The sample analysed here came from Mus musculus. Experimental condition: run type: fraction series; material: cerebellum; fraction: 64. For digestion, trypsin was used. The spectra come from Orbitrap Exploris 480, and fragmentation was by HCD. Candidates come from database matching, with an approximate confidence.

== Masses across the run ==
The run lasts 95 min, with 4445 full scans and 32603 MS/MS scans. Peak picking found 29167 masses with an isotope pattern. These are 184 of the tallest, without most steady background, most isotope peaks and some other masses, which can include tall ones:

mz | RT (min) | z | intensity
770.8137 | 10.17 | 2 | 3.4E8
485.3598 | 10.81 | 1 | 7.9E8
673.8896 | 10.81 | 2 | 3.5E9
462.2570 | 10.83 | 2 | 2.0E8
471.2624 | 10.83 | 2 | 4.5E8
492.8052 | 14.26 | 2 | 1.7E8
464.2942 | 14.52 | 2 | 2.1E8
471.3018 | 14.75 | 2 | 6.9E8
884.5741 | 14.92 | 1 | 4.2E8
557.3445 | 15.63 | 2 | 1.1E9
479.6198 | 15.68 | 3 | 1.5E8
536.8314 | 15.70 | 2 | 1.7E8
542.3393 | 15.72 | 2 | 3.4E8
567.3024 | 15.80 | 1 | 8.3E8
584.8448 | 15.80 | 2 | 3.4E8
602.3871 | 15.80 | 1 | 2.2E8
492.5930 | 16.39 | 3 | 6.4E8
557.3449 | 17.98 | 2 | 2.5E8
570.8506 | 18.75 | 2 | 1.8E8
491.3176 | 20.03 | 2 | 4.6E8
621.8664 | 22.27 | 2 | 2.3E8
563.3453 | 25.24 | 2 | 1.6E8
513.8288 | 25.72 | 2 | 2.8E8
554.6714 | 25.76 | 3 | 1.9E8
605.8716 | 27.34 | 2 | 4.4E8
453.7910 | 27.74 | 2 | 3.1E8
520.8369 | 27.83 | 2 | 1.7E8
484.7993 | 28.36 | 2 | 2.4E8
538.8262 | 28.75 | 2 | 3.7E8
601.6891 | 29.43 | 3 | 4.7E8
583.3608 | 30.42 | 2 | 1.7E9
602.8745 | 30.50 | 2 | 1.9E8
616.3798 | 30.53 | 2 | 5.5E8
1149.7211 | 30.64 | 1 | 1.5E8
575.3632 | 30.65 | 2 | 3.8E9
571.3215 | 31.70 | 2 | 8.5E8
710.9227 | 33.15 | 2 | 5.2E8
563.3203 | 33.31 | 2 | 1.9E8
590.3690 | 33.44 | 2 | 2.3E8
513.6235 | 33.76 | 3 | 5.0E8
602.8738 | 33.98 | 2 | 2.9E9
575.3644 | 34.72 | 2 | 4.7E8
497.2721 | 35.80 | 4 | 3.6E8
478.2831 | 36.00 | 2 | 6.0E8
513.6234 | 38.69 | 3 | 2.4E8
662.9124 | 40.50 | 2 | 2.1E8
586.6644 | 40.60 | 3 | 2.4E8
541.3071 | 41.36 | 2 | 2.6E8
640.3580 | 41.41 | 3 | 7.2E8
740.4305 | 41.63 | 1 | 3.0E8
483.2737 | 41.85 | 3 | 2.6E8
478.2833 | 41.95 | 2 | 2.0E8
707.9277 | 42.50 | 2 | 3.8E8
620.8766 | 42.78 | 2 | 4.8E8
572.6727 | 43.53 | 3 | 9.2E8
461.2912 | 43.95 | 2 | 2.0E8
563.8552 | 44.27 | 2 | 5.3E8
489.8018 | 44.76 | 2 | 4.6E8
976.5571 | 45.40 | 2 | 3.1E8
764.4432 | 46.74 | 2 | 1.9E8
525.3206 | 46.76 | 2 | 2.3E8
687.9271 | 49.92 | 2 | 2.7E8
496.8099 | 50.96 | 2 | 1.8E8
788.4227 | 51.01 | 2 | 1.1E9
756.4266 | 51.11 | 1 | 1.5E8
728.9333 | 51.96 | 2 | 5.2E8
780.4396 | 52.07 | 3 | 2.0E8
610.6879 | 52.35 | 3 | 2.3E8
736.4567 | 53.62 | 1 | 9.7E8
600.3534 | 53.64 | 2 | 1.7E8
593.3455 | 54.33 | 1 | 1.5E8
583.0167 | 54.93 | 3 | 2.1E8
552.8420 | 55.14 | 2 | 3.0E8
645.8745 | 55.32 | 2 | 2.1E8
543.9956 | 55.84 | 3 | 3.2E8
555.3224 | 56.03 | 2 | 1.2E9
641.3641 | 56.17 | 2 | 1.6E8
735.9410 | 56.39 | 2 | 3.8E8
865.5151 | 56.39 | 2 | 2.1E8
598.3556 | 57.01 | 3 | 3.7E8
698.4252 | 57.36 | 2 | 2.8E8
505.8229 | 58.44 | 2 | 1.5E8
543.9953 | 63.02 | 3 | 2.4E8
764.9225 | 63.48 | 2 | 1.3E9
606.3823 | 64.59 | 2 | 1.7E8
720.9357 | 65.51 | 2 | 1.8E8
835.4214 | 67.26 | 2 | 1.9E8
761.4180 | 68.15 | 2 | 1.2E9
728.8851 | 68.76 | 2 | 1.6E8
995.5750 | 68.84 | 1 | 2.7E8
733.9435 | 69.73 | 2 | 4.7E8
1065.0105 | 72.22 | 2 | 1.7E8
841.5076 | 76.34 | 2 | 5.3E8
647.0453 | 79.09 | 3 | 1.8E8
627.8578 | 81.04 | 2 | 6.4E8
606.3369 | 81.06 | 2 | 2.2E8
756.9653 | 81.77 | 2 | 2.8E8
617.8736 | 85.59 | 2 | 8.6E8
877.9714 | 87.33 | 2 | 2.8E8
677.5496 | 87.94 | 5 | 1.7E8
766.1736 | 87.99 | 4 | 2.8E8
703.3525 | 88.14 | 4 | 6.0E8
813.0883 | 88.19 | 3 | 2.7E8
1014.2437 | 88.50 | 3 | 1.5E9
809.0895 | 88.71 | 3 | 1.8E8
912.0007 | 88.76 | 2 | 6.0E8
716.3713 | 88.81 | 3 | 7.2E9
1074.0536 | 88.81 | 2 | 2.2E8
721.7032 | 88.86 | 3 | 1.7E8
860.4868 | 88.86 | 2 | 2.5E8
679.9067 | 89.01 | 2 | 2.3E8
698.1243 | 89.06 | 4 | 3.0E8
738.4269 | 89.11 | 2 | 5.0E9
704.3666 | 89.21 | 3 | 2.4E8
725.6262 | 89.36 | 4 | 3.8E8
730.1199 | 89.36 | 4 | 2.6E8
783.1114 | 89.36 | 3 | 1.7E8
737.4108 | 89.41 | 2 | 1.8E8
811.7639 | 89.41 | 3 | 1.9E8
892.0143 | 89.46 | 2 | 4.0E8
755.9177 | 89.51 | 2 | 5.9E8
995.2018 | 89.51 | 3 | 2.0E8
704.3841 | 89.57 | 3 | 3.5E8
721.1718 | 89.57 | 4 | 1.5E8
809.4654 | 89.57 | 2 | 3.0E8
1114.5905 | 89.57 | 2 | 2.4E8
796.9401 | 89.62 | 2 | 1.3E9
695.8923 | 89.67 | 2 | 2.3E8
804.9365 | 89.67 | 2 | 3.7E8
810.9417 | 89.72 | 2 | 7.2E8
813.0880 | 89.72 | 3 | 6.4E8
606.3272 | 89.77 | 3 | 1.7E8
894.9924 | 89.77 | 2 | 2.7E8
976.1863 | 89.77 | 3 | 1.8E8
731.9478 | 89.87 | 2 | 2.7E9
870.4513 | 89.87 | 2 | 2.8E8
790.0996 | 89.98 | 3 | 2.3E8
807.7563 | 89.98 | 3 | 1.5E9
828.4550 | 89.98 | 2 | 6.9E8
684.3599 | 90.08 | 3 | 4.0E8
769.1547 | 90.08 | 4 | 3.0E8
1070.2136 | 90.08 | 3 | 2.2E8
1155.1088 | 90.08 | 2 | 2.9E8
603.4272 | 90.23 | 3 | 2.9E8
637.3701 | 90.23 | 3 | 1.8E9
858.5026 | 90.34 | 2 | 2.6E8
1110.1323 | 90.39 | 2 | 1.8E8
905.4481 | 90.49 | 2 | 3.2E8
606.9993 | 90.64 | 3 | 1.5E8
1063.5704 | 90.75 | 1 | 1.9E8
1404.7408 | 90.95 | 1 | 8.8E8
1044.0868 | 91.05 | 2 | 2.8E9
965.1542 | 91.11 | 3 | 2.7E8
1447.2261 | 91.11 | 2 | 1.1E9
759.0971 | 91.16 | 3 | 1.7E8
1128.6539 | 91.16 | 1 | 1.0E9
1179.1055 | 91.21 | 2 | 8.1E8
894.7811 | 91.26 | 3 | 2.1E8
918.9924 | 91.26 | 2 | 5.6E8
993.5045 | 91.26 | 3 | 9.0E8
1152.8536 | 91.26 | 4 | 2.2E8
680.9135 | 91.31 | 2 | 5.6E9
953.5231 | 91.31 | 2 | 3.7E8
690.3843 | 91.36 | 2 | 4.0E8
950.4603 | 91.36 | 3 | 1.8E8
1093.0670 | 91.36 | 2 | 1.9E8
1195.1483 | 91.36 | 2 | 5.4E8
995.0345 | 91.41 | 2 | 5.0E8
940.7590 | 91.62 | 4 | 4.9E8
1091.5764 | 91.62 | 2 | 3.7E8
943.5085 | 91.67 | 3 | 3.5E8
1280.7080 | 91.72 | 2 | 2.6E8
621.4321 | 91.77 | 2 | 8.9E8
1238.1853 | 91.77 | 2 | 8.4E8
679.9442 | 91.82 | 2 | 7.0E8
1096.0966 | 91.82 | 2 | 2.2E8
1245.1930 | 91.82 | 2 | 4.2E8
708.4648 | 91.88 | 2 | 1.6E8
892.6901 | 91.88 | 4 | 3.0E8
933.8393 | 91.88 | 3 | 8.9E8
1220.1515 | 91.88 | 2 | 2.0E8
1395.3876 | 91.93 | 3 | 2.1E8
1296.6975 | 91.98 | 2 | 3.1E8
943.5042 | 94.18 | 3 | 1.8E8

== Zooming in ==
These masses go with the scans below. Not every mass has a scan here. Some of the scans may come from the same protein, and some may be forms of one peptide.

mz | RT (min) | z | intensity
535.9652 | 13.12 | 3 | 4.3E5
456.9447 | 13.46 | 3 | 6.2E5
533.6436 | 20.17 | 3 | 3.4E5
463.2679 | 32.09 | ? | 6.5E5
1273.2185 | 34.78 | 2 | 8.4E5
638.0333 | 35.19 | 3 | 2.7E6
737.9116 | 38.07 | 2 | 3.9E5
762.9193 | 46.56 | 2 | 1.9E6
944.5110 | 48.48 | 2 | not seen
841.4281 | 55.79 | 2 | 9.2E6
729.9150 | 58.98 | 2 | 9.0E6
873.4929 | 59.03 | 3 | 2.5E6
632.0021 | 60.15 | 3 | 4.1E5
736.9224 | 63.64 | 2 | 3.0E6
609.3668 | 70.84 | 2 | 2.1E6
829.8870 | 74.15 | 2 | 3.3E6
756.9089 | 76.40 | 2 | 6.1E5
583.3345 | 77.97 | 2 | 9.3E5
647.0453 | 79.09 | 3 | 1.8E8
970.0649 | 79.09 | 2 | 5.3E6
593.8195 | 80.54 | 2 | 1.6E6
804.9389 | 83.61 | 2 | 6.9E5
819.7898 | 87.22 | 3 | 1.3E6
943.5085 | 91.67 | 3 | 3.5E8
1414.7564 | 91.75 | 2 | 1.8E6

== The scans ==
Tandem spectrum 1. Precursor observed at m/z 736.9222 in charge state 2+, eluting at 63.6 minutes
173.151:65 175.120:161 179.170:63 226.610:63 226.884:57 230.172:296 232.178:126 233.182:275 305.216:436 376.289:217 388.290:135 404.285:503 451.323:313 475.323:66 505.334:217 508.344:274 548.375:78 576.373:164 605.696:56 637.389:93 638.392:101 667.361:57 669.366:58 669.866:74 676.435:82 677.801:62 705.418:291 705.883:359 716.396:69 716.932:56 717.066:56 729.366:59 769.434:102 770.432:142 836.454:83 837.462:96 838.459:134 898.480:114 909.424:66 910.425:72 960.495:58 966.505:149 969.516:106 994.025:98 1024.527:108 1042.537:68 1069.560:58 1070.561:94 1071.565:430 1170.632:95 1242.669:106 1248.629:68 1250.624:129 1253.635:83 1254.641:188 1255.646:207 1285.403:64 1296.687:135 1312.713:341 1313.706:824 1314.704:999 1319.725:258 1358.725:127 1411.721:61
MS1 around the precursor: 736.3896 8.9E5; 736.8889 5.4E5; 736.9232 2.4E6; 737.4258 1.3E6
Interpreted peaks:
y1+ +K[TMTpro] 451.323
y2+ +G 508.344
y3+ +E 637.389
y7+ 1069.560
b1+ +[TMTpro]-V 404.285
b2+ +T 505.334
b3+ +A 576.373
b4+ +E 705.418
b5+ +M 836.454
a1+ 376.289
a3+ 548.375
whole tag 305.216
Suggested sequence: [TMTpro]-VTAEMEGK[TMTpro] (0.99)
Protein: Uncharacterized protein C19orf47 homolog (Q8R3Y5)

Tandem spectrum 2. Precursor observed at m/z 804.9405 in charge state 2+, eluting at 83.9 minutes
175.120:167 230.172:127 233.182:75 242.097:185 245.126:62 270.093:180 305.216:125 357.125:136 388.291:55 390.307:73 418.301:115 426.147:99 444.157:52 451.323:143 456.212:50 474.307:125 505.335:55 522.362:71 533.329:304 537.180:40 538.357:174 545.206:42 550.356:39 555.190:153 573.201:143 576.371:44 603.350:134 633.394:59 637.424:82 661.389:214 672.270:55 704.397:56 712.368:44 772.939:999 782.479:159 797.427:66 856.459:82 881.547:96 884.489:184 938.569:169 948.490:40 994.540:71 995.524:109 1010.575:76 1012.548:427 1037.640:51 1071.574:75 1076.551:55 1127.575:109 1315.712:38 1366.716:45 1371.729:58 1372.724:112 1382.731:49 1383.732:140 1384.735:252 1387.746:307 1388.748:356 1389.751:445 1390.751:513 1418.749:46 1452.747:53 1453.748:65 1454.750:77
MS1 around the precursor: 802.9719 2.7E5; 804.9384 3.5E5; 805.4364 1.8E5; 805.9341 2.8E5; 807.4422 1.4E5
Interpreted peaks:
y1+ +R 175.120
y4+ +IVS 474.307
y5+ +E 603.350
y6+ +T 704.397
y8+ +PM[Oxidation] 948.490
y9+ +Q 1076.551
b1+ +[TMTpro]-L 418.301
b2+ +D 533.329
b3+ +Q 661.389
y2-NH3+ 245.126
y8-CH4SO+ 884.489
y9-CH4SO+ 1012.548
y10-CH4SO+ 1127.575
b7-CH4SO+ 1071.574
a1+ 390.307
a2+ 505.335
a3+ 633.394
precursor-CH4SO++ 772.939
whole tag 305.216
Suggested sequence: [TMTpro]-LDQPM[Oxidation]TEIVSR (0.99)
Protein: Ubiquitin-like modifier-activating enzyme 1 (Uba1, Q02053)

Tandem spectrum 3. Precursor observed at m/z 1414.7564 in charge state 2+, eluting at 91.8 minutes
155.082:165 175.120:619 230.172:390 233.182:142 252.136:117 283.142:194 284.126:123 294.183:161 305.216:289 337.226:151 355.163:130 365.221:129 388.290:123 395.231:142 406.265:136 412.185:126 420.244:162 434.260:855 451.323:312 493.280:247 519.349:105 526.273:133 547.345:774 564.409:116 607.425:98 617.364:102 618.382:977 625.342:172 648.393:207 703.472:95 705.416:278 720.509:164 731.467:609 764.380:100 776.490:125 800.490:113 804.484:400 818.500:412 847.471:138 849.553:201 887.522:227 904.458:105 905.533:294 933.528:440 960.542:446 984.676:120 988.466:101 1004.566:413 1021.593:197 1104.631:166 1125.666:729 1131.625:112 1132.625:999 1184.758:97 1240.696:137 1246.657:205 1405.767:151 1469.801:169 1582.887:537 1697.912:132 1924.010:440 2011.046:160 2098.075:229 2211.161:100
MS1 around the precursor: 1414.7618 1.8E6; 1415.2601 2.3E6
Interpreted peaks:
y1+ +R 175.120
y5+ 617.364
y8+ +TIE 960.542
b1+ +[TMTpro]-D 420.244
b5+ 988.466
whole tag 305.216
Suggested sequence: [TMTpro]-DYFEEYGK[TMTpro]IDTIEIITDR (0.90)
Protein: Heterogeneous nuclear ribonucleoproteins A2/B1 (Hnrnpa2b1, O88569)

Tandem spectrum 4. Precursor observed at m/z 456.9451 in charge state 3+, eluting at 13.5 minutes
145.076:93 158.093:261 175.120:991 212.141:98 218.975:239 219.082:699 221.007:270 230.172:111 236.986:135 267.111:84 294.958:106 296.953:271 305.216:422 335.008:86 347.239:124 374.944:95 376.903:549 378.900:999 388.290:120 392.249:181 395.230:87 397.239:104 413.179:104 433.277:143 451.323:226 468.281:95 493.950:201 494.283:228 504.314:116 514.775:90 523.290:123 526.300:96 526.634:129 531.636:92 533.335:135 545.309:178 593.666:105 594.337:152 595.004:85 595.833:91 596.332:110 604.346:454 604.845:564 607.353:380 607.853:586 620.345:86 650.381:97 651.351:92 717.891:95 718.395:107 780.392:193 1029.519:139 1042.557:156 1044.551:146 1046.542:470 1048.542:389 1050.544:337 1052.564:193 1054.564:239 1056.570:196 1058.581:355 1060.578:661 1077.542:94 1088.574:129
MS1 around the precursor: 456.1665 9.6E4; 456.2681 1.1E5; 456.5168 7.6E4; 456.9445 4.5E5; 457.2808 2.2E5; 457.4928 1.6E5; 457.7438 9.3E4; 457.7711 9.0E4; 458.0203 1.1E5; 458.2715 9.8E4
Interpreted peaks:
y1+ +R 175.120
b2+ +[TMTpro]-AG 433.277
b3+ +A 504.314
b5++ +EK[TMTpro] 533.335
y1-NH3+ 158.093
whole tag 305.216
Suggested sequence: [TMTpro]-AGAEK[TMTpro]ER (0.90)
Protein: Hepatoma-derived growth factor-related protein 2 (Hdgfl2, Q3UMU9)

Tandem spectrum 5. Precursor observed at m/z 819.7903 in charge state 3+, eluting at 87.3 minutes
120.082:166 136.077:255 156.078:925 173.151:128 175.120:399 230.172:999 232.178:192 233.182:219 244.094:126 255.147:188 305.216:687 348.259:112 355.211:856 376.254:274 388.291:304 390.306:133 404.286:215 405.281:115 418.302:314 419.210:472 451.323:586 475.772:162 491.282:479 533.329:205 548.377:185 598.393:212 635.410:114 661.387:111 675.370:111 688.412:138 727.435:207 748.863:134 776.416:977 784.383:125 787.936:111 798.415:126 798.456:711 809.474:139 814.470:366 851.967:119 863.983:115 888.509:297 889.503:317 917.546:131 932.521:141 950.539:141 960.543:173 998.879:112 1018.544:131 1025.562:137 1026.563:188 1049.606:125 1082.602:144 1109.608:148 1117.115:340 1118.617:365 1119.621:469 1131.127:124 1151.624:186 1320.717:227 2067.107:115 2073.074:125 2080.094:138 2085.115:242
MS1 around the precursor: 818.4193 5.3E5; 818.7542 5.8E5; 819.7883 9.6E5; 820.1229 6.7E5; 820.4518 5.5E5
Interpreted peaks:
y1+ +K[TMTpro] 451.323
y2+ +F 598.393
y3+ +E 727.435
y4+ +S 814.470
y6++ +EK[TMTpro] 688.412
y8++ +LE 809.474
b1+ +[TMTpro]-A 376.254
b2+ +D 491.282
b4-CH4SO+ 675.370
b5-CH4SO+ 776.416
b6-CH4SO+ 889.503
b7-CH4SO+ 1018.544
a1+ 348.259
precursor-CH4SO+++ 798.456
imm(F) 120.082
whole tag 305.216
Suggested sequence: [TMTpro]-ADTM[Oxidation]TLEEK[TMTpro]SEFK[TMTpro] (0.99)
Protein: Neuronal-specific septin-3 (Septin3, Q9Z1S5)

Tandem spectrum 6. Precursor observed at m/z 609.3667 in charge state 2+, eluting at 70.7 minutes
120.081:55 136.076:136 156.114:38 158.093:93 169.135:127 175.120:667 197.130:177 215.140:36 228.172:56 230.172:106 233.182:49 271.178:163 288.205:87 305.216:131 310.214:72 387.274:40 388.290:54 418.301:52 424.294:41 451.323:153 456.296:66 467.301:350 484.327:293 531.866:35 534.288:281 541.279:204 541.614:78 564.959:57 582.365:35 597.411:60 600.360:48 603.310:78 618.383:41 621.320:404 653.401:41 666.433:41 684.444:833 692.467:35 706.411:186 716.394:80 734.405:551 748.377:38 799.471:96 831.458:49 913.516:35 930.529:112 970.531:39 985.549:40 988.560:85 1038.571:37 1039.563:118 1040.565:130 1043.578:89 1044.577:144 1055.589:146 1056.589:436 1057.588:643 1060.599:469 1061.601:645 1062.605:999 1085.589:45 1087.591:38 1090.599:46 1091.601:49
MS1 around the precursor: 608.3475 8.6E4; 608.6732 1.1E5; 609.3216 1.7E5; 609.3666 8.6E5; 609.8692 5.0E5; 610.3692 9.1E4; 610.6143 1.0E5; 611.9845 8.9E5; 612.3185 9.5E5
Interpreted peaks:
y1+ +R 175.120
y2+ +L 288.205
y3+ +V 387.274
y4+ +P 484.327
y5+ +I 597.411
y6+ +S 684.444
y7+ +D 799.471
b2+ +[TMTpro]-ND 534.288
b3+ +S 621.320
b4+ +I 734.405
b5+ +P 831.458
b6+ +V 930.529
y1-NH3+ 158.093
y2-NH3+ 271.178
y4-NH3+ 467.301
y6-H2O+ 666.433
b3-H2O+ 603.310
b4-H2O+ 716.394
a4+ 706.411
precursor-H2O++ 600.360
int. PV-CO 169.135
int. PV 197.130
int. IPV 310.214
whole tag 305.216
Suggested sequence: [TMTpro]-NDSIPVLR (0.99)
Protein: Isoform 2 of Mitochondrial fission factor (Mff, Q6PCP5-2)

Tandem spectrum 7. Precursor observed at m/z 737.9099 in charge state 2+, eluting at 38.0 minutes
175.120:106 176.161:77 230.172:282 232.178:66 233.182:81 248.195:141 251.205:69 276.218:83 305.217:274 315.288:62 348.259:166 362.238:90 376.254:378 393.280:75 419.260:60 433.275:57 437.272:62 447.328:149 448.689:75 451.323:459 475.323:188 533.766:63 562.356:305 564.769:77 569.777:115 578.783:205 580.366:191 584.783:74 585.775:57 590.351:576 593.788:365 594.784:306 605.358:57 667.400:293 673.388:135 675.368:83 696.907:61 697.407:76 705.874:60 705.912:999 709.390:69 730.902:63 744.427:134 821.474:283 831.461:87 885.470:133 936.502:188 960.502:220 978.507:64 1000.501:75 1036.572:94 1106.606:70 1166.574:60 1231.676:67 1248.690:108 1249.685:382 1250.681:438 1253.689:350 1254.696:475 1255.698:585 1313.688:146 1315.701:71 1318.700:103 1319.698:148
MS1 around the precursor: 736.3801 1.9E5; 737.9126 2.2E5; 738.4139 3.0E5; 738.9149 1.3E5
Interpreted peaks:
y1+ +K[TMTpro] 451.323
y2+ +E 580.366
y3+ +S 667.400
y5+ +M[Oxidation]A 885.470
y6+ +D 1000.501
b1+ +[TMTpro]-A 376.254
b2+ +V 475.323
b3+ +D 590.351
y5-CH4SO+ 821.474
y6-CH4SO+ 936.502
b4-CH4SO+ 673.388
b5-CH4SO+ 744.427
b6-CH4SO+ 831.461
b7-CH4SO+ 960.502
a1+ 348.259
a2+ 447.328
a3+ 562.356
precursor-CH4SO++ 705.912
whole tag 305.217
Suggested sequence: [TMTpro]-AVDM[Oxidation]ASEK[TMTpro] (0.99)
Protein: SAP domain-containing ribonucleoprotein (Sarnp, Q9D1J3)

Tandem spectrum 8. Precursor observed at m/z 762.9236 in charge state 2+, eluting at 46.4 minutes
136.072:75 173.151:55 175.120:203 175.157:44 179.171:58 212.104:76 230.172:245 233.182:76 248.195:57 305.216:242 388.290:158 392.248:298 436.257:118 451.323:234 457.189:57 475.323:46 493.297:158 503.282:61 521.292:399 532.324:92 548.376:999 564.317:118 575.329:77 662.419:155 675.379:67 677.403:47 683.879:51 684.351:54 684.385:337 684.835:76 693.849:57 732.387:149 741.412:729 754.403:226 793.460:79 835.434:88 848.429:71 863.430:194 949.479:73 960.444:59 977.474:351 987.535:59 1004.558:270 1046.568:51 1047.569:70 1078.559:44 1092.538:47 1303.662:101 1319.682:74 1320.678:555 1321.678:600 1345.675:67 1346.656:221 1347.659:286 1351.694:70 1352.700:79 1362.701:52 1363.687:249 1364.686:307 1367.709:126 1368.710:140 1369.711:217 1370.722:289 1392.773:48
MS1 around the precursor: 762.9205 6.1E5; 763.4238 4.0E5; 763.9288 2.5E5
Interpreted peaks:
y1+ +K[TMTpro] 451.323
y2+ +P 548.376
y3+ +N 662.419
y4+ +M 793.460
y6+ +PN 1004.558
b1+ +[TMTpro]-S 392.248
b2+ +E 521.292
b4+ +PN 732.387
b5+ +M 863.430
b6+ +N 977.474
y6-NH3+ 987.535
b2-H2O+ 503.282
b6-NH3+ 960.444
a2+ 493.297
a5+ 835.434
a6+ 949.479
int. PNMN 457.189
whole tag 305.216
Suggested sequence: [TMTpro]-SEPNMNPK[TMTpro] (0.99)
Protein: Myoferlin (Myof, Q69ZN7)

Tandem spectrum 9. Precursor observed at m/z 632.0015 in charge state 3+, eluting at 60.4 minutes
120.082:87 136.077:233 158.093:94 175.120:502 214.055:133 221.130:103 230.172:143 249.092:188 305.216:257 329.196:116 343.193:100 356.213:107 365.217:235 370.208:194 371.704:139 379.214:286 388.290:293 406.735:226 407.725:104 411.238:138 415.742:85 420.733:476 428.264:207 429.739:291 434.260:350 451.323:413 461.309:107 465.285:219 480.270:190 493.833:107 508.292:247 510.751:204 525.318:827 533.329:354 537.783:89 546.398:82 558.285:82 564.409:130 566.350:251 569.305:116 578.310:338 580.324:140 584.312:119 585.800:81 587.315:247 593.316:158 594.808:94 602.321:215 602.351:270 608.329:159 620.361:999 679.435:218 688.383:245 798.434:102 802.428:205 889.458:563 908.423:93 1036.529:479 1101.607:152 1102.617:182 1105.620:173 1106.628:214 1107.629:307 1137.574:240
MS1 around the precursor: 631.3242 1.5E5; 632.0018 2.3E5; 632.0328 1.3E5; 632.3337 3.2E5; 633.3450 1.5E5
Interpreted peaks:
y1+ +R 175.120
y4+ +PGV 428.264
y5+ +P 525.318
y6+ +Y 688.383
y7+ +N 802.428
y8+ +S 889.458
y9+ +F 1036.529
y10+ +T 1137.574
b1+ +[TMTpro]-E 434.260
b2+ +V 533.329
b3+ +S 620.361
b4++ +H 379.214
b5++ +T 429.739
y1-NH3+ 158.093
y4-NH3+ 411.238
y5-NH3+ 508.292
b3-H2O+ 602.351
b4-H2O++ 370.208
b5-H2O++ 420.733
b7-H2O++ 537.783
b8-H2O++ 594.808
imm(F) 120.082
imm(Y) 136.077
whole tag 305.216
Suggested sequence: [TMTpro]-EVSHTFSNYPPGVR (0.99)
Protein: F-box only protein 44 (Fbxo44, Q8BK26)

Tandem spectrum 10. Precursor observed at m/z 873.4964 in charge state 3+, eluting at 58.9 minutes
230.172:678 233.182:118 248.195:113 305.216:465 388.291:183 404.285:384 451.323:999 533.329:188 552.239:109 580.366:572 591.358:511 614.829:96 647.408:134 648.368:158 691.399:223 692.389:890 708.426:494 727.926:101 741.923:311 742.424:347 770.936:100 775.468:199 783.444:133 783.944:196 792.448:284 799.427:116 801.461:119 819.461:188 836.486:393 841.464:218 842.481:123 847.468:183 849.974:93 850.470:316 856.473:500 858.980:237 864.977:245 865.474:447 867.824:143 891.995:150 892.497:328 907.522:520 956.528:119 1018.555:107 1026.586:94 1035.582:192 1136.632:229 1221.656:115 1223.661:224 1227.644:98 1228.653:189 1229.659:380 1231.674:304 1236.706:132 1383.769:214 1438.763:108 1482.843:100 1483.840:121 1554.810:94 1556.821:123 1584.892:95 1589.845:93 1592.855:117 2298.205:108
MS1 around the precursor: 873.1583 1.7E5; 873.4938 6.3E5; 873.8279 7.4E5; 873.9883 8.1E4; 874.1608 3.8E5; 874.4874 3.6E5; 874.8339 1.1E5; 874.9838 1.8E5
Interpreted peaks:
y1+ +K[TMTpro] 451.323
y2+ +E 580.366
y3+ +Q 708.426
y4+ +Q 836.486
y5+ +A 907.522
y6+ +Q 1035.582
y7+ +T 1136.632
b1+ +[TMTpro]-V 404.285
b2+ +E 533.329
b5++ +K[TMTpro]TD 591.358
b7+ +SD 1383.769
b7++ 692.389
b8+ +V 1482.843
b8++ 741.923
b9++ +T 792.448
b10++ +Q 856.473
b11++ +A 891.995
y3-NH3+ 691.399
y4-NH3+ 819.461
y6-NH3+ 1018.555
b9-H2O++ 783.444
b10-H2O++ 847.468
precursor-NH3+++ 867.824
whole tag 305.216
b8++ M+1 742.424
b9-H2O++ M+1 783.944
b8+ M+1 1483.840
Suggested sequence: [TMTpro]-VEK[TMTpro]TDSDVTQAQQEK[TMTpro] (0.99)
Protein: Protein angel homolog 2 (Angel2, Q8K1C0)

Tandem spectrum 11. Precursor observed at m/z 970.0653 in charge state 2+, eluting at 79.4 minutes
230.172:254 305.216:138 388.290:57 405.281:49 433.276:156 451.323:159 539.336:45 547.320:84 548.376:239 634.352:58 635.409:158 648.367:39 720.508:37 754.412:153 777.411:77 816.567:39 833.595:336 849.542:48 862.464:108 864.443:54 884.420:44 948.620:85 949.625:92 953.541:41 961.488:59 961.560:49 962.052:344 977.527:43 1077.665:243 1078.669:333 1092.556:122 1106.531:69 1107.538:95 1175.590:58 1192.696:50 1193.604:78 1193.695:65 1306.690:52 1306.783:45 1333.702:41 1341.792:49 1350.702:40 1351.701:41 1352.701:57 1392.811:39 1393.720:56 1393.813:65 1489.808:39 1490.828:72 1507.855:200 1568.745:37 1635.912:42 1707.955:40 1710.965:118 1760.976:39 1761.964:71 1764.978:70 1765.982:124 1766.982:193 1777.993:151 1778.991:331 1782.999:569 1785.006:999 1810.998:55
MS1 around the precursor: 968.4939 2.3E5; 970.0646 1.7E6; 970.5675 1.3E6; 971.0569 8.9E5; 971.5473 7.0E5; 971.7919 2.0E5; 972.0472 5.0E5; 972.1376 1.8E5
Interpreted peaks:
y1+ +K[TMTpro] 451.323
y3+ +IR 720.508
y4+ +L 833.595
y5+ +D 948.620
y6+ +E 1077.665
y6++ 539.336
y7+ +D 1192.696
y9+ +SL 1392.811
b1+ +[TMTpro]-Q 433.276
b2+ +N 547.320
b3+ +S 634.352
b5+ +LD 862.464
b7+ +ED 1106.531
y4-NH3+ 816.567
a1+ 405.281
precursor-NH3++ 961.560
whole tag 305.216
y5+ M+1 949.625
b7+ M+1 1107.538
y7+ M+1 1193.695
y9+ M+1 1393.813
Suggested sequence: [TMTpro]-QNSLDEDLIRK[TMTpro] (0.99)
Protein: Ubiquitin-like modifier-activating enzyme 1 (Uba1, Q02053)

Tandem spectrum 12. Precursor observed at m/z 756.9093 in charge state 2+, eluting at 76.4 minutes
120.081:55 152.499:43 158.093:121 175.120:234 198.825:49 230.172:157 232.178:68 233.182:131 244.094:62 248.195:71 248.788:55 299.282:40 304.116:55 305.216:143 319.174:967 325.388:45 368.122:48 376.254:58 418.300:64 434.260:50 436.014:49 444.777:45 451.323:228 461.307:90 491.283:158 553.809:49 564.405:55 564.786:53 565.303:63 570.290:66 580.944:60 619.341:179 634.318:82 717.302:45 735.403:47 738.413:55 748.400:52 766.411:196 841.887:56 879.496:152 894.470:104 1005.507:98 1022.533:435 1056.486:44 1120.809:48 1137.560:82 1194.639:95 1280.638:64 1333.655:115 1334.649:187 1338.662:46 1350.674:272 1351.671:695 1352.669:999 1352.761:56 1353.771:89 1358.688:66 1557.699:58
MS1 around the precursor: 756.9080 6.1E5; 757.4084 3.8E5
Interpreted peaks:
y1+ +R 175.120
y3+ +SG 319.174
y6+ +VTD 634.318
y8+ +FL 894.470
y9+ +Q 1022.533
y10+ +D 1137.560
b1+ +[TMTpro]-A 376.254
b2+ +D 491.283
b3+ +Q 619.341
b4+ +F 766.411
b5+ +L 879.496
b8+ +VTD 1194.639
y1-NH3+ 158.093
y9-NH3+ 1005.507
a4+ 738.413
precursor-NH3++ 748.400
int. TDS 304.116
imm(F) 120.081
whole tag 305.216
Suggested sequence: [TMTpro]-ADQFLVTDSGR (0.99)
Protein: Nucleolar protein 11 (Nol11, Q8BJW5)

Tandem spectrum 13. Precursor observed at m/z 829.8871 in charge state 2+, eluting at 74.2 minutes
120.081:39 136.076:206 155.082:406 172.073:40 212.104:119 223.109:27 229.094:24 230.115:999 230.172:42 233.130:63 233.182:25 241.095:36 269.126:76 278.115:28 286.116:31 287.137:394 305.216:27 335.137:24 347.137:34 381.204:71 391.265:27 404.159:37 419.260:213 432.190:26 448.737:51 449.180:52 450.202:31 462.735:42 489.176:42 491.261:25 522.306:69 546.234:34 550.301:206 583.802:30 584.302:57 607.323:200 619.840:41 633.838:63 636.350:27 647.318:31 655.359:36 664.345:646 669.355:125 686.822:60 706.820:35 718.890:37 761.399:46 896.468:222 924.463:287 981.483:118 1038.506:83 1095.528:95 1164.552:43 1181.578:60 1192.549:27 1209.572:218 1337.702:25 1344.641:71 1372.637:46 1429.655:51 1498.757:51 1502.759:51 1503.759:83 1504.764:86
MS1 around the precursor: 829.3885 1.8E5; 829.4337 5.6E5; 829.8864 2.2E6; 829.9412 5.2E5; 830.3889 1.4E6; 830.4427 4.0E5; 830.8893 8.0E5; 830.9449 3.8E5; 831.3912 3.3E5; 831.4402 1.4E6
Interpreted peaks:
y3+ +PGG 230.115
y4+ +G 287.137
y5+ +Y 450.202
b1+ +[TMTpro]-N 419.260
b2+ +M 550.301
b3+ +G 607.323
b4+ +G 664.345
b5+ +P 761.399
b6+ +Y 924.463
b7+ +G 981.483
b8+ +G 1038.506
b9+ +G 1095.528
b10+ +N 1209.572
b11+ +Y 1372.637
b12+ +G 1429.655
y3-H2O+ 212.104
y4-H2O+ 269.126
b4-NH3+ 647.318
b10-NH3+ 1192.549
a1+ 391.265
a2+ 522.306
a4+ 636.350
a6+ 896.468
a10+ 1181.578
a11+ 1344.641
int. GP 155.082
int. GN 172.073
int. GGN 229.094
int. NY 278.115
int. GGGN 286.116
int. GNY 335.137
int. NYGP 432.190
int. PYGGGN 546.234
imm(Y) 136.076
whole tag 305.216
Suggested sequence: [TMTpro]-NMGGPYGGGNYGPGG (0.99)
Protein: Heterogeneous nuclear ribonucleoproteins A2/B1 (Hnrnpa2b1, O88569)

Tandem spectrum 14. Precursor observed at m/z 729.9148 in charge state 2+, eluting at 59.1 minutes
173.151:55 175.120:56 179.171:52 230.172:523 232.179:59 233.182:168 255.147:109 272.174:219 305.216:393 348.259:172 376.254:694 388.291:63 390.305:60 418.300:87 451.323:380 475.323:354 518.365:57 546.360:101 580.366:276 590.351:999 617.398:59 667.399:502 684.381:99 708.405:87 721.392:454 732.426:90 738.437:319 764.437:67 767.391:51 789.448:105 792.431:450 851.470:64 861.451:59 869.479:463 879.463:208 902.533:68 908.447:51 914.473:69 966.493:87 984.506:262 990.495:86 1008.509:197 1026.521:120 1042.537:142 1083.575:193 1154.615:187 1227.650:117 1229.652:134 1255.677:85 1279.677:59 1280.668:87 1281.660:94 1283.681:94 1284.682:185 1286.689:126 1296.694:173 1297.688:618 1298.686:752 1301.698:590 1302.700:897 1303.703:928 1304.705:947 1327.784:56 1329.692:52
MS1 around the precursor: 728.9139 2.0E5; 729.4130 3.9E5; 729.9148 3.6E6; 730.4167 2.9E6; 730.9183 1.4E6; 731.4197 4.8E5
Against scan 7, this peptide measures about 15.99 Da lighter. Recurring here: that scan's b1+, b2+, b3+, y1+, y2+ and y3+. Moved by the same mass: that scan's y5+ to 869.479, y6+ to 984.506.
Interpreted peaks:
y1+ +K[TMTpro] 451.323
y2+ +E 580.366
y3+ +S 667.399
y4+ +A 738.437
y5+ +M 869.479
y6+ +D 984.506
y7+ +V 1083.575
b1+ +[TMTpro]-A 376.254
b2+ +V 475.323
b3+ +D 590.351
b4+ +M 721.392
b5+ +A 792.431
b6+ +S 879.463
b7+ +E 1008.509
y5-H2O+ 851.470
y6-H2O+ 966.493
b6-H2O+ 861.451
b7-H2O+ 990.495
a1+ 348.259
a5+ 764.437
whole tag 305.216
Suggested sequence: [TMTpro]-AVDMASEK[TMTpro] (0.99)
Protein: SAP domain-containing ribonucleoprotein (Sarnp, Q9D1J3)

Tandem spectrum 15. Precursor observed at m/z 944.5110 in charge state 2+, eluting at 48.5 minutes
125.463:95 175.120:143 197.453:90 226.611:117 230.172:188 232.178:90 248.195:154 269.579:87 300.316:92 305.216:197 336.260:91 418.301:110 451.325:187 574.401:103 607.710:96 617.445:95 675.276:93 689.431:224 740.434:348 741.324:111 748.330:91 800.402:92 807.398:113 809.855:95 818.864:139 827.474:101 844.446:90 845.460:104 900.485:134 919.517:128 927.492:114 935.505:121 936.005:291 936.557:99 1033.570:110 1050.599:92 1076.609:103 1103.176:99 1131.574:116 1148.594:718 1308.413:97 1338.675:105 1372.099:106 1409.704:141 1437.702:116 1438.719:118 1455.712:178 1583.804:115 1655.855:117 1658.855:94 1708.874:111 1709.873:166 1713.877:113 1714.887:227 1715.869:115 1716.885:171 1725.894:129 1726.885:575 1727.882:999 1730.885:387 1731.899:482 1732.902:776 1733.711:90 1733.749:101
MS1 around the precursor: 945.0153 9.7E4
Interpreted peaks:
y1+ +K[TMTpro] 451.325
y4+ +SMA 740.434
b1+ +[TMTpro]-L 418.301
b2+ +R 574.401
b3+ +D 689.431
b5+ +TE 919.517
b6+ +N 1033.570
b7+ +D 1148.594
b10+ +SMA 1437.702
b7-NH3+ 1131.574
a10+ 1409.704
precursor-H2O++ 935.505
precursor-NH3++ 936.005
whole tag 305.216
Suggested sequence: [TMTpro]-LRDTENDSMAK[TMTpro] (0.98)
Protein: Formin-like protein 1 (Fmnl1, Q9JL26)

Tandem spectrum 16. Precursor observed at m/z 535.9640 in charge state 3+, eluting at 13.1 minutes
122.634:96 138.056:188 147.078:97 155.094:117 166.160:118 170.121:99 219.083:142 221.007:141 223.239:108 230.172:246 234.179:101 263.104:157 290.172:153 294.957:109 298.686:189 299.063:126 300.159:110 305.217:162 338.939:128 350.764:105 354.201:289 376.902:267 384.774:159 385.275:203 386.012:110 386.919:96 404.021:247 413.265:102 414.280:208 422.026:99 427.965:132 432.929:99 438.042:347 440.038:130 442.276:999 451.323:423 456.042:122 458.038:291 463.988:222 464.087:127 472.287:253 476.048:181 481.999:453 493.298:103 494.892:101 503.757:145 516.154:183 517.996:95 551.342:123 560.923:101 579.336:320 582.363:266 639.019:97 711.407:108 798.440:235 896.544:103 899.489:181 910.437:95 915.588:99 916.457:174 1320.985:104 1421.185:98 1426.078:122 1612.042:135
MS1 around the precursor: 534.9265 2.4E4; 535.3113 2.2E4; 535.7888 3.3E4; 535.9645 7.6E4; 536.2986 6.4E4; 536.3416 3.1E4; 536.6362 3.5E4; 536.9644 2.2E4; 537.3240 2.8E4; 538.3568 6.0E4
Interpreted peaks:
y1+ +K[TMTpro] 451.323
y2+ +M 582.363
y3+ +E 711.407
y4+ +S 798.440
y5+ +T 899.489
b1+ +[TMTpro]-H 442.276
b2+ +H 579.336
b2++ 290.172
b3++ +Q 354.201
b6-H2O++ 503.757
a1+ 414.280
a2+ 551.342
whole tag 305.217
Suggested sequence: [TMTpro]-HHQTSEMK[TMTpro] (0.99)
Protein: Zinc transporter ZIP9 (Slc39a9, Q8BFU1)

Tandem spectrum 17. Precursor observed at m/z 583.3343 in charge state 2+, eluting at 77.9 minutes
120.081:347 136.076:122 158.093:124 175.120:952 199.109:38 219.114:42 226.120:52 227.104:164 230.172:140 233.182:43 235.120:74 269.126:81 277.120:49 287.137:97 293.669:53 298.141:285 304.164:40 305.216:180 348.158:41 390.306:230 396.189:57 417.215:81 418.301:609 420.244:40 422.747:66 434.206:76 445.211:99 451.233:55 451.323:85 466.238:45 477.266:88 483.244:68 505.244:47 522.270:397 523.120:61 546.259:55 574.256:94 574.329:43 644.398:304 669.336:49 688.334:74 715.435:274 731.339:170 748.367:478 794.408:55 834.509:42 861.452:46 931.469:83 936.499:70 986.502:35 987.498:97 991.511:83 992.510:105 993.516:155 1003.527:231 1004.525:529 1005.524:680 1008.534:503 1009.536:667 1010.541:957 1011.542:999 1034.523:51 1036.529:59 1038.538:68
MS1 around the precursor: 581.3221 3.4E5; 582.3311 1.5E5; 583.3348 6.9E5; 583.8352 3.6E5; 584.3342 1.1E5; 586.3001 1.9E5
Interpreted peaks:
y1+ +R 175.120
y2+ +E 304.164
y3+ +F 451.233
y4+ +A 522.270
y6+ +PE 748.367
b1+ +[TMTpro]-L 418.301
b3+ +PE 644.398
b4+ +A 715.435
y1-NH3+ 158.093
y2-NH3+ 287.137
y3-NH3+ 434.206
y4-NH3+ 505.244
y6-NH3+ 731.339
a1+ 390.306
precursor-H2O++ 574.329
int. PEA 298.141
int. EAF 348.158
int. PEAF 445.211
int. PEAFE 574.256
imm(F) 120.081
whole tag 305.216
Suggested sequence: [TMTpro]-LPEAFER (0.95)
Protein: Dual serine/threonine and tyrosine protein kinase (Dstyk, Q6XUX1)

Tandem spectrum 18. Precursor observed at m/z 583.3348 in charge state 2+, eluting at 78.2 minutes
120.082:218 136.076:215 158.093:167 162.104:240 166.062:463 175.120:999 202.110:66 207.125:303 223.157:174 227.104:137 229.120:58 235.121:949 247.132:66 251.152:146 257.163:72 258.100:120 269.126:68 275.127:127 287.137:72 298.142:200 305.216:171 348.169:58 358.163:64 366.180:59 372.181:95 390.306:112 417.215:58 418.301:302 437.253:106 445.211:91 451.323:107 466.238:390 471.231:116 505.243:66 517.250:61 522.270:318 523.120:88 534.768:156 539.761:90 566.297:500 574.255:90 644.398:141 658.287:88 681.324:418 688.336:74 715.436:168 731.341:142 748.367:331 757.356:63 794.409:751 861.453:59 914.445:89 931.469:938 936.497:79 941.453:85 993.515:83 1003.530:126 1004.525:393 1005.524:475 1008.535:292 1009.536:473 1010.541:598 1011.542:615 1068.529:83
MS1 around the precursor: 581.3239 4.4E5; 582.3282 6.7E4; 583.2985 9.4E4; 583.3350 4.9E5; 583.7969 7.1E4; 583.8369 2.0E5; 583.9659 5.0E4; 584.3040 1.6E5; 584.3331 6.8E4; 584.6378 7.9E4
Same precursor as scan 17 and at about the same time. Recurring here: that scan's b1+, b3+, b4+, y1+, y4+ and y6+.
Interpreted peaks:
y1+ +R 175.120
y4+ +AFE 522.270
y6+ +PE 748.367
b1+ +[TMTpro]-L 418.301
b3+ +PE 644.398
b4+ +A 715.436
y1-NH3+ 158.093
y2-NH3+ 287.137
y4-NH3+ 505.243
y6-NH3+ 731.341
a1+ 390.306
int. PEA 298.142
int. PEAF 445.211
int. PEAFE 574.255
imm(F) 120.082
whole tag 305.216
Suggested sequence: [TMTpro]-LPEAFER (0.95)
Protein: Dual serine/threonine and tyrosine protein kinase (Dstyk, Q6XUX1)

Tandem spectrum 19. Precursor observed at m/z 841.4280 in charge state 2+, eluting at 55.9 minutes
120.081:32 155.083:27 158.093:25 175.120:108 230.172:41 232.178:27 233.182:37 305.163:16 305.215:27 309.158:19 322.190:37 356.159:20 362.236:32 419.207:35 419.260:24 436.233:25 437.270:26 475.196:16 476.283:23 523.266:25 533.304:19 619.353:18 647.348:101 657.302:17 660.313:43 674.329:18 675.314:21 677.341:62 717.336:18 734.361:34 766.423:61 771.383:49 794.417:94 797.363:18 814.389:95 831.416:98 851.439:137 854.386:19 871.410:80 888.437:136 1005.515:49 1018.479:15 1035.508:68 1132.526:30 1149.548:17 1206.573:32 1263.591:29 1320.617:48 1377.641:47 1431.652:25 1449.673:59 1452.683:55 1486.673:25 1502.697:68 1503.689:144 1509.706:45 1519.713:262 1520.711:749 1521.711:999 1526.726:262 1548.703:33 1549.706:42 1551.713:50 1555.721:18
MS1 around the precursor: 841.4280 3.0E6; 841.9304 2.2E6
Interpreted peaks:
y1+ +R 175.120
y2+ +F 322.190
y3+ +N 436.233
y4+ +S 523.266
y6+ +PG 677.341
y7+ +G 734.361
y8+ +P 831.416
y9+ +G 888.437
y10+ +F 1035.508
y11+ +N 1149.548
y12+ +G 1206.573
y13+ +G 1263.591
y14+ +G 1320.617
b1+ +[TMTpro]-G 362.236
b2+ +G 419.260
b3+ +G 476.283
b4+ +G 533.304
b5+ +N 647.348
b6+ +F 794.417
b7+ +G 851.439
b9+ +PG 1005.515
y1-NH3+ 158.093
y2-NH3+ 305.163
y3-NH3+ 419.207
y6-NH3+ 660.313
y7-NH3+ 717.336
y8-NH3+ 814.389
y9-NH3+ 871.410
y10-NH3+ 1018.479
y11-NH3+ 1132.526
a5+ 619.353
a6+ 766.423
int. GPGP 309.158
int. PGSN 356.159
imm(F) 120.081
whole tag 305.215
Suggested sequence: [TMTpro]-GGGGNFGPGPGSNFR (0.99)
Protein: Heterogeneous nuclear ribonucleoproteins A2/B1 (Hnrnpa2b1, O88569)

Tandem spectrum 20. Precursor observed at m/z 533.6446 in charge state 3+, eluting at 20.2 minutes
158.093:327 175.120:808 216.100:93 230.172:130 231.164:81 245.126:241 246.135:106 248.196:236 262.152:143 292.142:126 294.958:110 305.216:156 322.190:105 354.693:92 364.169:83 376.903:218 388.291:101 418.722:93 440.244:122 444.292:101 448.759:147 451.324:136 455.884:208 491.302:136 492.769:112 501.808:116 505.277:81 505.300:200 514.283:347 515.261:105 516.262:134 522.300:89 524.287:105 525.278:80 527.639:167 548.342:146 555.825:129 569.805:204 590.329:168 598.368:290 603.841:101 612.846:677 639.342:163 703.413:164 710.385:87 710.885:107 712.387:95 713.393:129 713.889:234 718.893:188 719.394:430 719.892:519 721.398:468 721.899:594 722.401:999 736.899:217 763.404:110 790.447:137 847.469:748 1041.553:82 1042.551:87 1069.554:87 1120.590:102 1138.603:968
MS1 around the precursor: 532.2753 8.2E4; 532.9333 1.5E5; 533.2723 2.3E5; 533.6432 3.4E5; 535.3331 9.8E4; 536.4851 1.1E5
Interpreted peaks:
y1+ +R 175.120
y2+ +S 262.152
y5+ +TNI 590.329
y6+ +L 703.413
y7+ +S 790.447
y8+ +G 847.469
y9++ +H 492.769
y10+ +G 1041.553
y11+ +P 1138.603
y11++ 569.805
b1++ +[TMTpro]-R 231.164
b6++ 448.759
b7++ +L 505.300
b8++ +T 555.825
b9++ +N 612.846
y1-NH3+ 158.093
y2-NH3+ 245.126
y11-H2O+ 1120.590
b3-NH3+ 598.368
b6-NH3++ 440.244
b9-H2O++ 603.841
precursor-H2O+++ 527.639
int. TN 216.100
int. PGH 292.142
whole tag 305.216
y10+ M+1 1042.551
Suggested sequence: [TMTpro]-RPGHGSLTNISR (0.99)
Protein: SLIT-ROBO Rho GTPase-activating protein 1 (Srgap1, Q91Z69)

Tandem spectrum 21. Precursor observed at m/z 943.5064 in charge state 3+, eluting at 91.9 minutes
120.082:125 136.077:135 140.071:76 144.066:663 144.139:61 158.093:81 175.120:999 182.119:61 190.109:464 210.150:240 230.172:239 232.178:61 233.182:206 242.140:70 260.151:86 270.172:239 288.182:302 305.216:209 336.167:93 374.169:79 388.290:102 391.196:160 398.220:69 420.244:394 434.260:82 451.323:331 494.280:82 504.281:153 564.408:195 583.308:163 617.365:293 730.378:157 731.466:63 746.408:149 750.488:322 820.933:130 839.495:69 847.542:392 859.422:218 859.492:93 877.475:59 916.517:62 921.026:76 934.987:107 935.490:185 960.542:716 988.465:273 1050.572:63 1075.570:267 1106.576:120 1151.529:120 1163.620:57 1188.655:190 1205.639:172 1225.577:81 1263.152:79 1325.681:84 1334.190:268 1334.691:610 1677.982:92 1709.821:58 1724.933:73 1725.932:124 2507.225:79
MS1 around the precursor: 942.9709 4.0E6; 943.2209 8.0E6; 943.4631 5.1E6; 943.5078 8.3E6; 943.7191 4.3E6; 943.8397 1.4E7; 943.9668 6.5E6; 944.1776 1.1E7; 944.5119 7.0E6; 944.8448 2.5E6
Same neutral mass as scan 3, in a different charge state and at about the same time. The peaks in common include scan 3's b1+, b5+, y1+, y5+ and y8+.
Interpreted peaks:
y1+ +R 175.120
y3+ +TD 391.196
y4+ +I 504.281
y5+ +I 617.365
y6+ +E 746.408
y7+ +I 859.492
y8+ +T 960.542
y9+ +D 1075.570
y10+ +I 1188.655
y12+ +GK[TMTpro] 1677.982
y12++ 839.495
y13++ +Y 921.026
b1+ +[TMTpro]-D 420.244
b2+ +Y 583.308
b3+ +F 730.378
b4+ +E 859.422
b5+ +E 988.465
b6+ +Y 1151.529
b8++ +GK[TMTpro] 820.933
b9++ +I 877.475
b10++ +D 934.987
b13++ +TIE 1106.576
y1-NH3+ 158.093
y3-NH3+ 374.169
imm(F) 120.082
imm(Y) 136.077
whole tag 305.216
b10++ M+1 935.490
Suggested sequence: [TMTpro]-DYFEEYGK[TMTpro]IDTIEIITDR (0.99)
Protein: Heterogeneous nuclear ribonucleoproteins A2/B1 (Hnrnpa2b1, O88569)

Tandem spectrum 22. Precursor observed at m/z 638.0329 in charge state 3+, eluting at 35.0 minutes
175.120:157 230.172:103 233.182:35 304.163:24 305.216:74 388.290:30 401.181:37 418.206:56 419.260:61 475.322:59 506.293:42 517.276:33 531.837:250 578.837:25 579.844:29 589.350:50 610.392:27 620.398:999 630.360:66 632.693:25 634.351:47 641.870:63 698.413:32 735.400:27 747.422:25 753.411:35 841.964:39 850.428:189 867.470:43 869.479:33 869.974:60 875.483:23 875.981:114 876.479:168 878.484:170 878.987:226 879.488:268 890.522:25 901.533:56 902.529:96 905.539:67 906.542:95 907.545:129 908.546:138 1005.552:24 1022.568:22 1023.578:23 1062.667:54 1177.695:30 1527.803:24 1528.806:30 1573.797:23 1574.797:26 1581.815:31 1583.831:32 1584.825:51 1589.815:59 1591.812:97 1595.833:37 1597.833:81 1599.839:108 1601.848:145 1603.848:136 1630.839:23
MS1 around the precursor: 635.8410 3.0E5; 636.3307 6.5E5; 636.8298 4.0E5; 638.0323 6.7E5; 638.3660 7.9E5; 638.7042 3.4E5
Interpreted peaks:
y1+ +R 175.120
y2+ +E 304.163
y3+ +N 418.206
y4+ +V 517.276
y5+ +L 630.360
y6+ +K[TMTpro] 1062.667
y6++ 531.837
y7+ +D 1177.695
y7++ 589.350
y10++ +SQT 747.422
b1+ +[TMTpro]-N 419.260
b2+ +S 506.293
b3+ +Q 634.351
b4+ +T 735.400
b5+ +D 850.428
b6++ +K[TMTpro] 641.870
b7++ +L 698.413
y3-NH3+ 401.181
whole tag 305.216
Suggested sequence: [TMTpro]-NSQTDK[TMTpro]LVNER (0.99)
Protein: Sodium/potassium-transporting ATPase subunit alpha-2 (Atp1a2, Q6PIE5)

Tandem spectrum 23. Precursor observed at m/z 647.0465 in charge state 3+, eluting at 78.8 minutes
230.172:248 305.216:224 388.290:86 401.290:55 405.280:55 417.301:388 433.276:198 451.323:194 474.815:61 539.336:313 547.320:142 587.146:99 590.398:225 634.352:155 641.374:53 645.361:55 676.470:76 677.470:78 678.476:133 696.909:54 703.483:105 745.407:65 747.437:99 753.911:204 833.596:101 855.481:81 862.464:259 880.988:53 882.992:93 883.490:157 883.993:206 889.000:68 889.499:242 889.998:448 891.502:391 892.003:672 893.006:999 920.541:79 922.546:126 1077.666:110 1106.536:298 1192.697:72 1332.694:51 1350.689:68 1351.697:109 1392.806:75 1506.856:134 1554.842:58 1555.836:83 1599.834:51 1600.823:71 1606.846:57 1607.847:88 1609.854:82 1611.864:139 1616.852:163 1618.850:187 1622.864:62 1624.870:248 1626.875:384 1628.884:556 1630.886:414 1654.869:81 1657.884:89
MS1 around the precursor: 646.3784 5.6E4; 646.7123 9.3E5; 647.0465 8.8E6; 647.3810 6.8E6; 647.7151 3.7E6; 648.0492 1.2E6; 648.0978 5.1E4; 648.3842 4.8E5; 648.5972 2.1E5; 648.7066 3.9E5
The same neutral mass as scan 11, at another charge. Recurring here: that scan's b5+, b7+, y1+, y4+, y6+, y6++, y7+ and y9+.
Interpreted peaks:
y1+ +K[TMTpro] 451.323
y4+ +LIR 833.596
y4++ 417.301
y5++ +D 474.815
y6+ +E 1077.666
y6++ 539.336
y7+ +D 1192.697
y9+ +SL 1392.806
y9++ 696.909
y10+ +N 1506.856
b1+ +[TMTpro]-Q 433.276
b2+ +N 547.320
b3+ +S 634.352
b4+ +L 747.437
b5+ +D 862.464
b7+ +ED 1106.536
b9+ +LI 1332.694
y2-NH3+ 590.398
y3-NH3+ 703.483
a1+ 405.280
precursor-NH3+++ 641.374
whole tag 305.216
Suggested sequence: [TMTpro]-QNSLDEDLIRK[TMTpro] (0.99)
Protein: Ubiquitin-like modifier-activating enzyme 1 (Uba1, Q02053)

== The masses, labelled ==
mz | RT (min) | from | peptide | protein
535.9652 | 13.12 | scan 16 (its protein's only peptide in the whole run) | [TMTpro]-HHQTSEMK[TMTpro] | Slc39a9 (rests on one peptide)
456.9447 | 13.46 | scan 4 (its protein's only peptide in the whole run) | [TMTpro]-AGAEK[TMTpro]ER | Hdgfl2 (rests on one peptide)
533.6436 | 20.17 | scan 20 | [TMTpro]-RPGHGSLTNISR | Srgap1
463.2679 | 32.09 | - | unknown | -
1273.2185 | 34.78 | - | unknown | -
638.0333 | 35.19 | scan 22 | [TMTpro]-NSQTDK[TMTpro]LVNER | Atp1a2
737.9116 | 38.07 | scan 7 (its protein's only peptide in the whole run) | [TMTpro]-AVDM[Oxidation]ASEK[TMTpro] | Sarnp (rests on one peptide)
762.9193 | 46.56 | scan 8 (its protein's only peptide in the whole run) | [TMTpro]-SEPNMNPK[TMTpro] | Myof (rests on one peptide)
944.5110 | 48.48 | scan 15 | [TMTpro]-LRDTENDSMAK[TMTpro] | Fmnl1
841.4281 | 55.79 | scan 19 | [TMTpro]-GGGGNFGPGPGSNFR | Hnrnpa2b1
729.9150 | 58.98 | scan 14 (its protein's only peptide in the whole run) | [TMTpro]-AVDMASEK[TMTpro] | Sarnp (rests on one peptide)
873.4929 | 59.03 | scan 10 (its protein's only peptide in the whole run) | [TMTpro]-VEK[TMTpro]TDSDVTQAQQEK[TMTpro] | Angel2 (rests on one peptide)
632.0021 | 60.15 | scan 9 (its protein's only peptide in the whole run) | [TMTpro]-EVSHTFSNYPPGVR | Fbxo44 (rests on one peptide)
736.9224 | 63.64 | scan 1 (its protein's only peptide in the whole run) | [TMTpro]-VTAEMEGK[TMTpro] | Uncharacterized protein C19orf47 homolog (Q8R3Y5) (rests on one peptide)
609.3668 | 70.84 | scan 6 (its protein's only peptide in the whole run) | [TMTpro]-NDSIPVLR | Mff (rests on one peptide)
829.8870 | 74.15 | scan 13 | [TMTpro]-NMGGPYGGGNYGPGG | Hnrnpa2b1
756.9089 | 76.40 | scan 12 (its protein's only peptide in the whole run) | [TMTpro]-ADQFLVTDSGR | Nol11 (rests on one peptide)
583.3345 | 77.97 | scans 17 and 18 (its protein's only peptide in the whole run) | [TMTpro]-LPEAFER | Dstyk (rests on one peptide)
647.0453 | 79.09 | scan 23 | [TMTpro]-QNSLDEDLIRK[TMTpro] | Uba1
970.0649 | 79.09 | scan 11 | [TMTpro]-QNSLDEDLIRK[TMTpro] | Uba1
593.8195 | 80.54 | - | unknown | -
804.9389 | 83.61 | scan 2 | [TMTpro]-LDQPM[Oxidation]TEIVSR | Uba1
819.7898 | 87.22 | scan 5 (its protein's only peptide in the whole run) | [TMTpro]-ADTM[Oxidation]TLEEK[TMTpro]SEFK[TMTpro] | Septin3 (rests on one peptide)
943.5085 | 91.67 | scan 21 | [TMTpro]-DYFEEYGK[TMTpro]IDTIEIITDR | Hnrnpa2b1
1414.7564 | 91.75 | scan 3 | [TMTpro]-DYFEEYGK[TMTpro]IDTIEIITDR | Hnrnpa2b1

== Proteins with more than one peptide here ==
- Scans 2, 11 and 23: 2 peptides of Ubiquitin-like modifier-activating enzyme 1 (Uba1, Q02053). These scans cover residues 375-385 and 1011-1021 of its 1058 residues.
- Scans 3, 13, 19 and 21: 3 peptides of Heterogeneous nuclear ribonucleoproteins A2/B1 (Hnrnpa2b1, O88569). These scans cover residues 130-147, 214-228 and 326-340 of its 353 residues.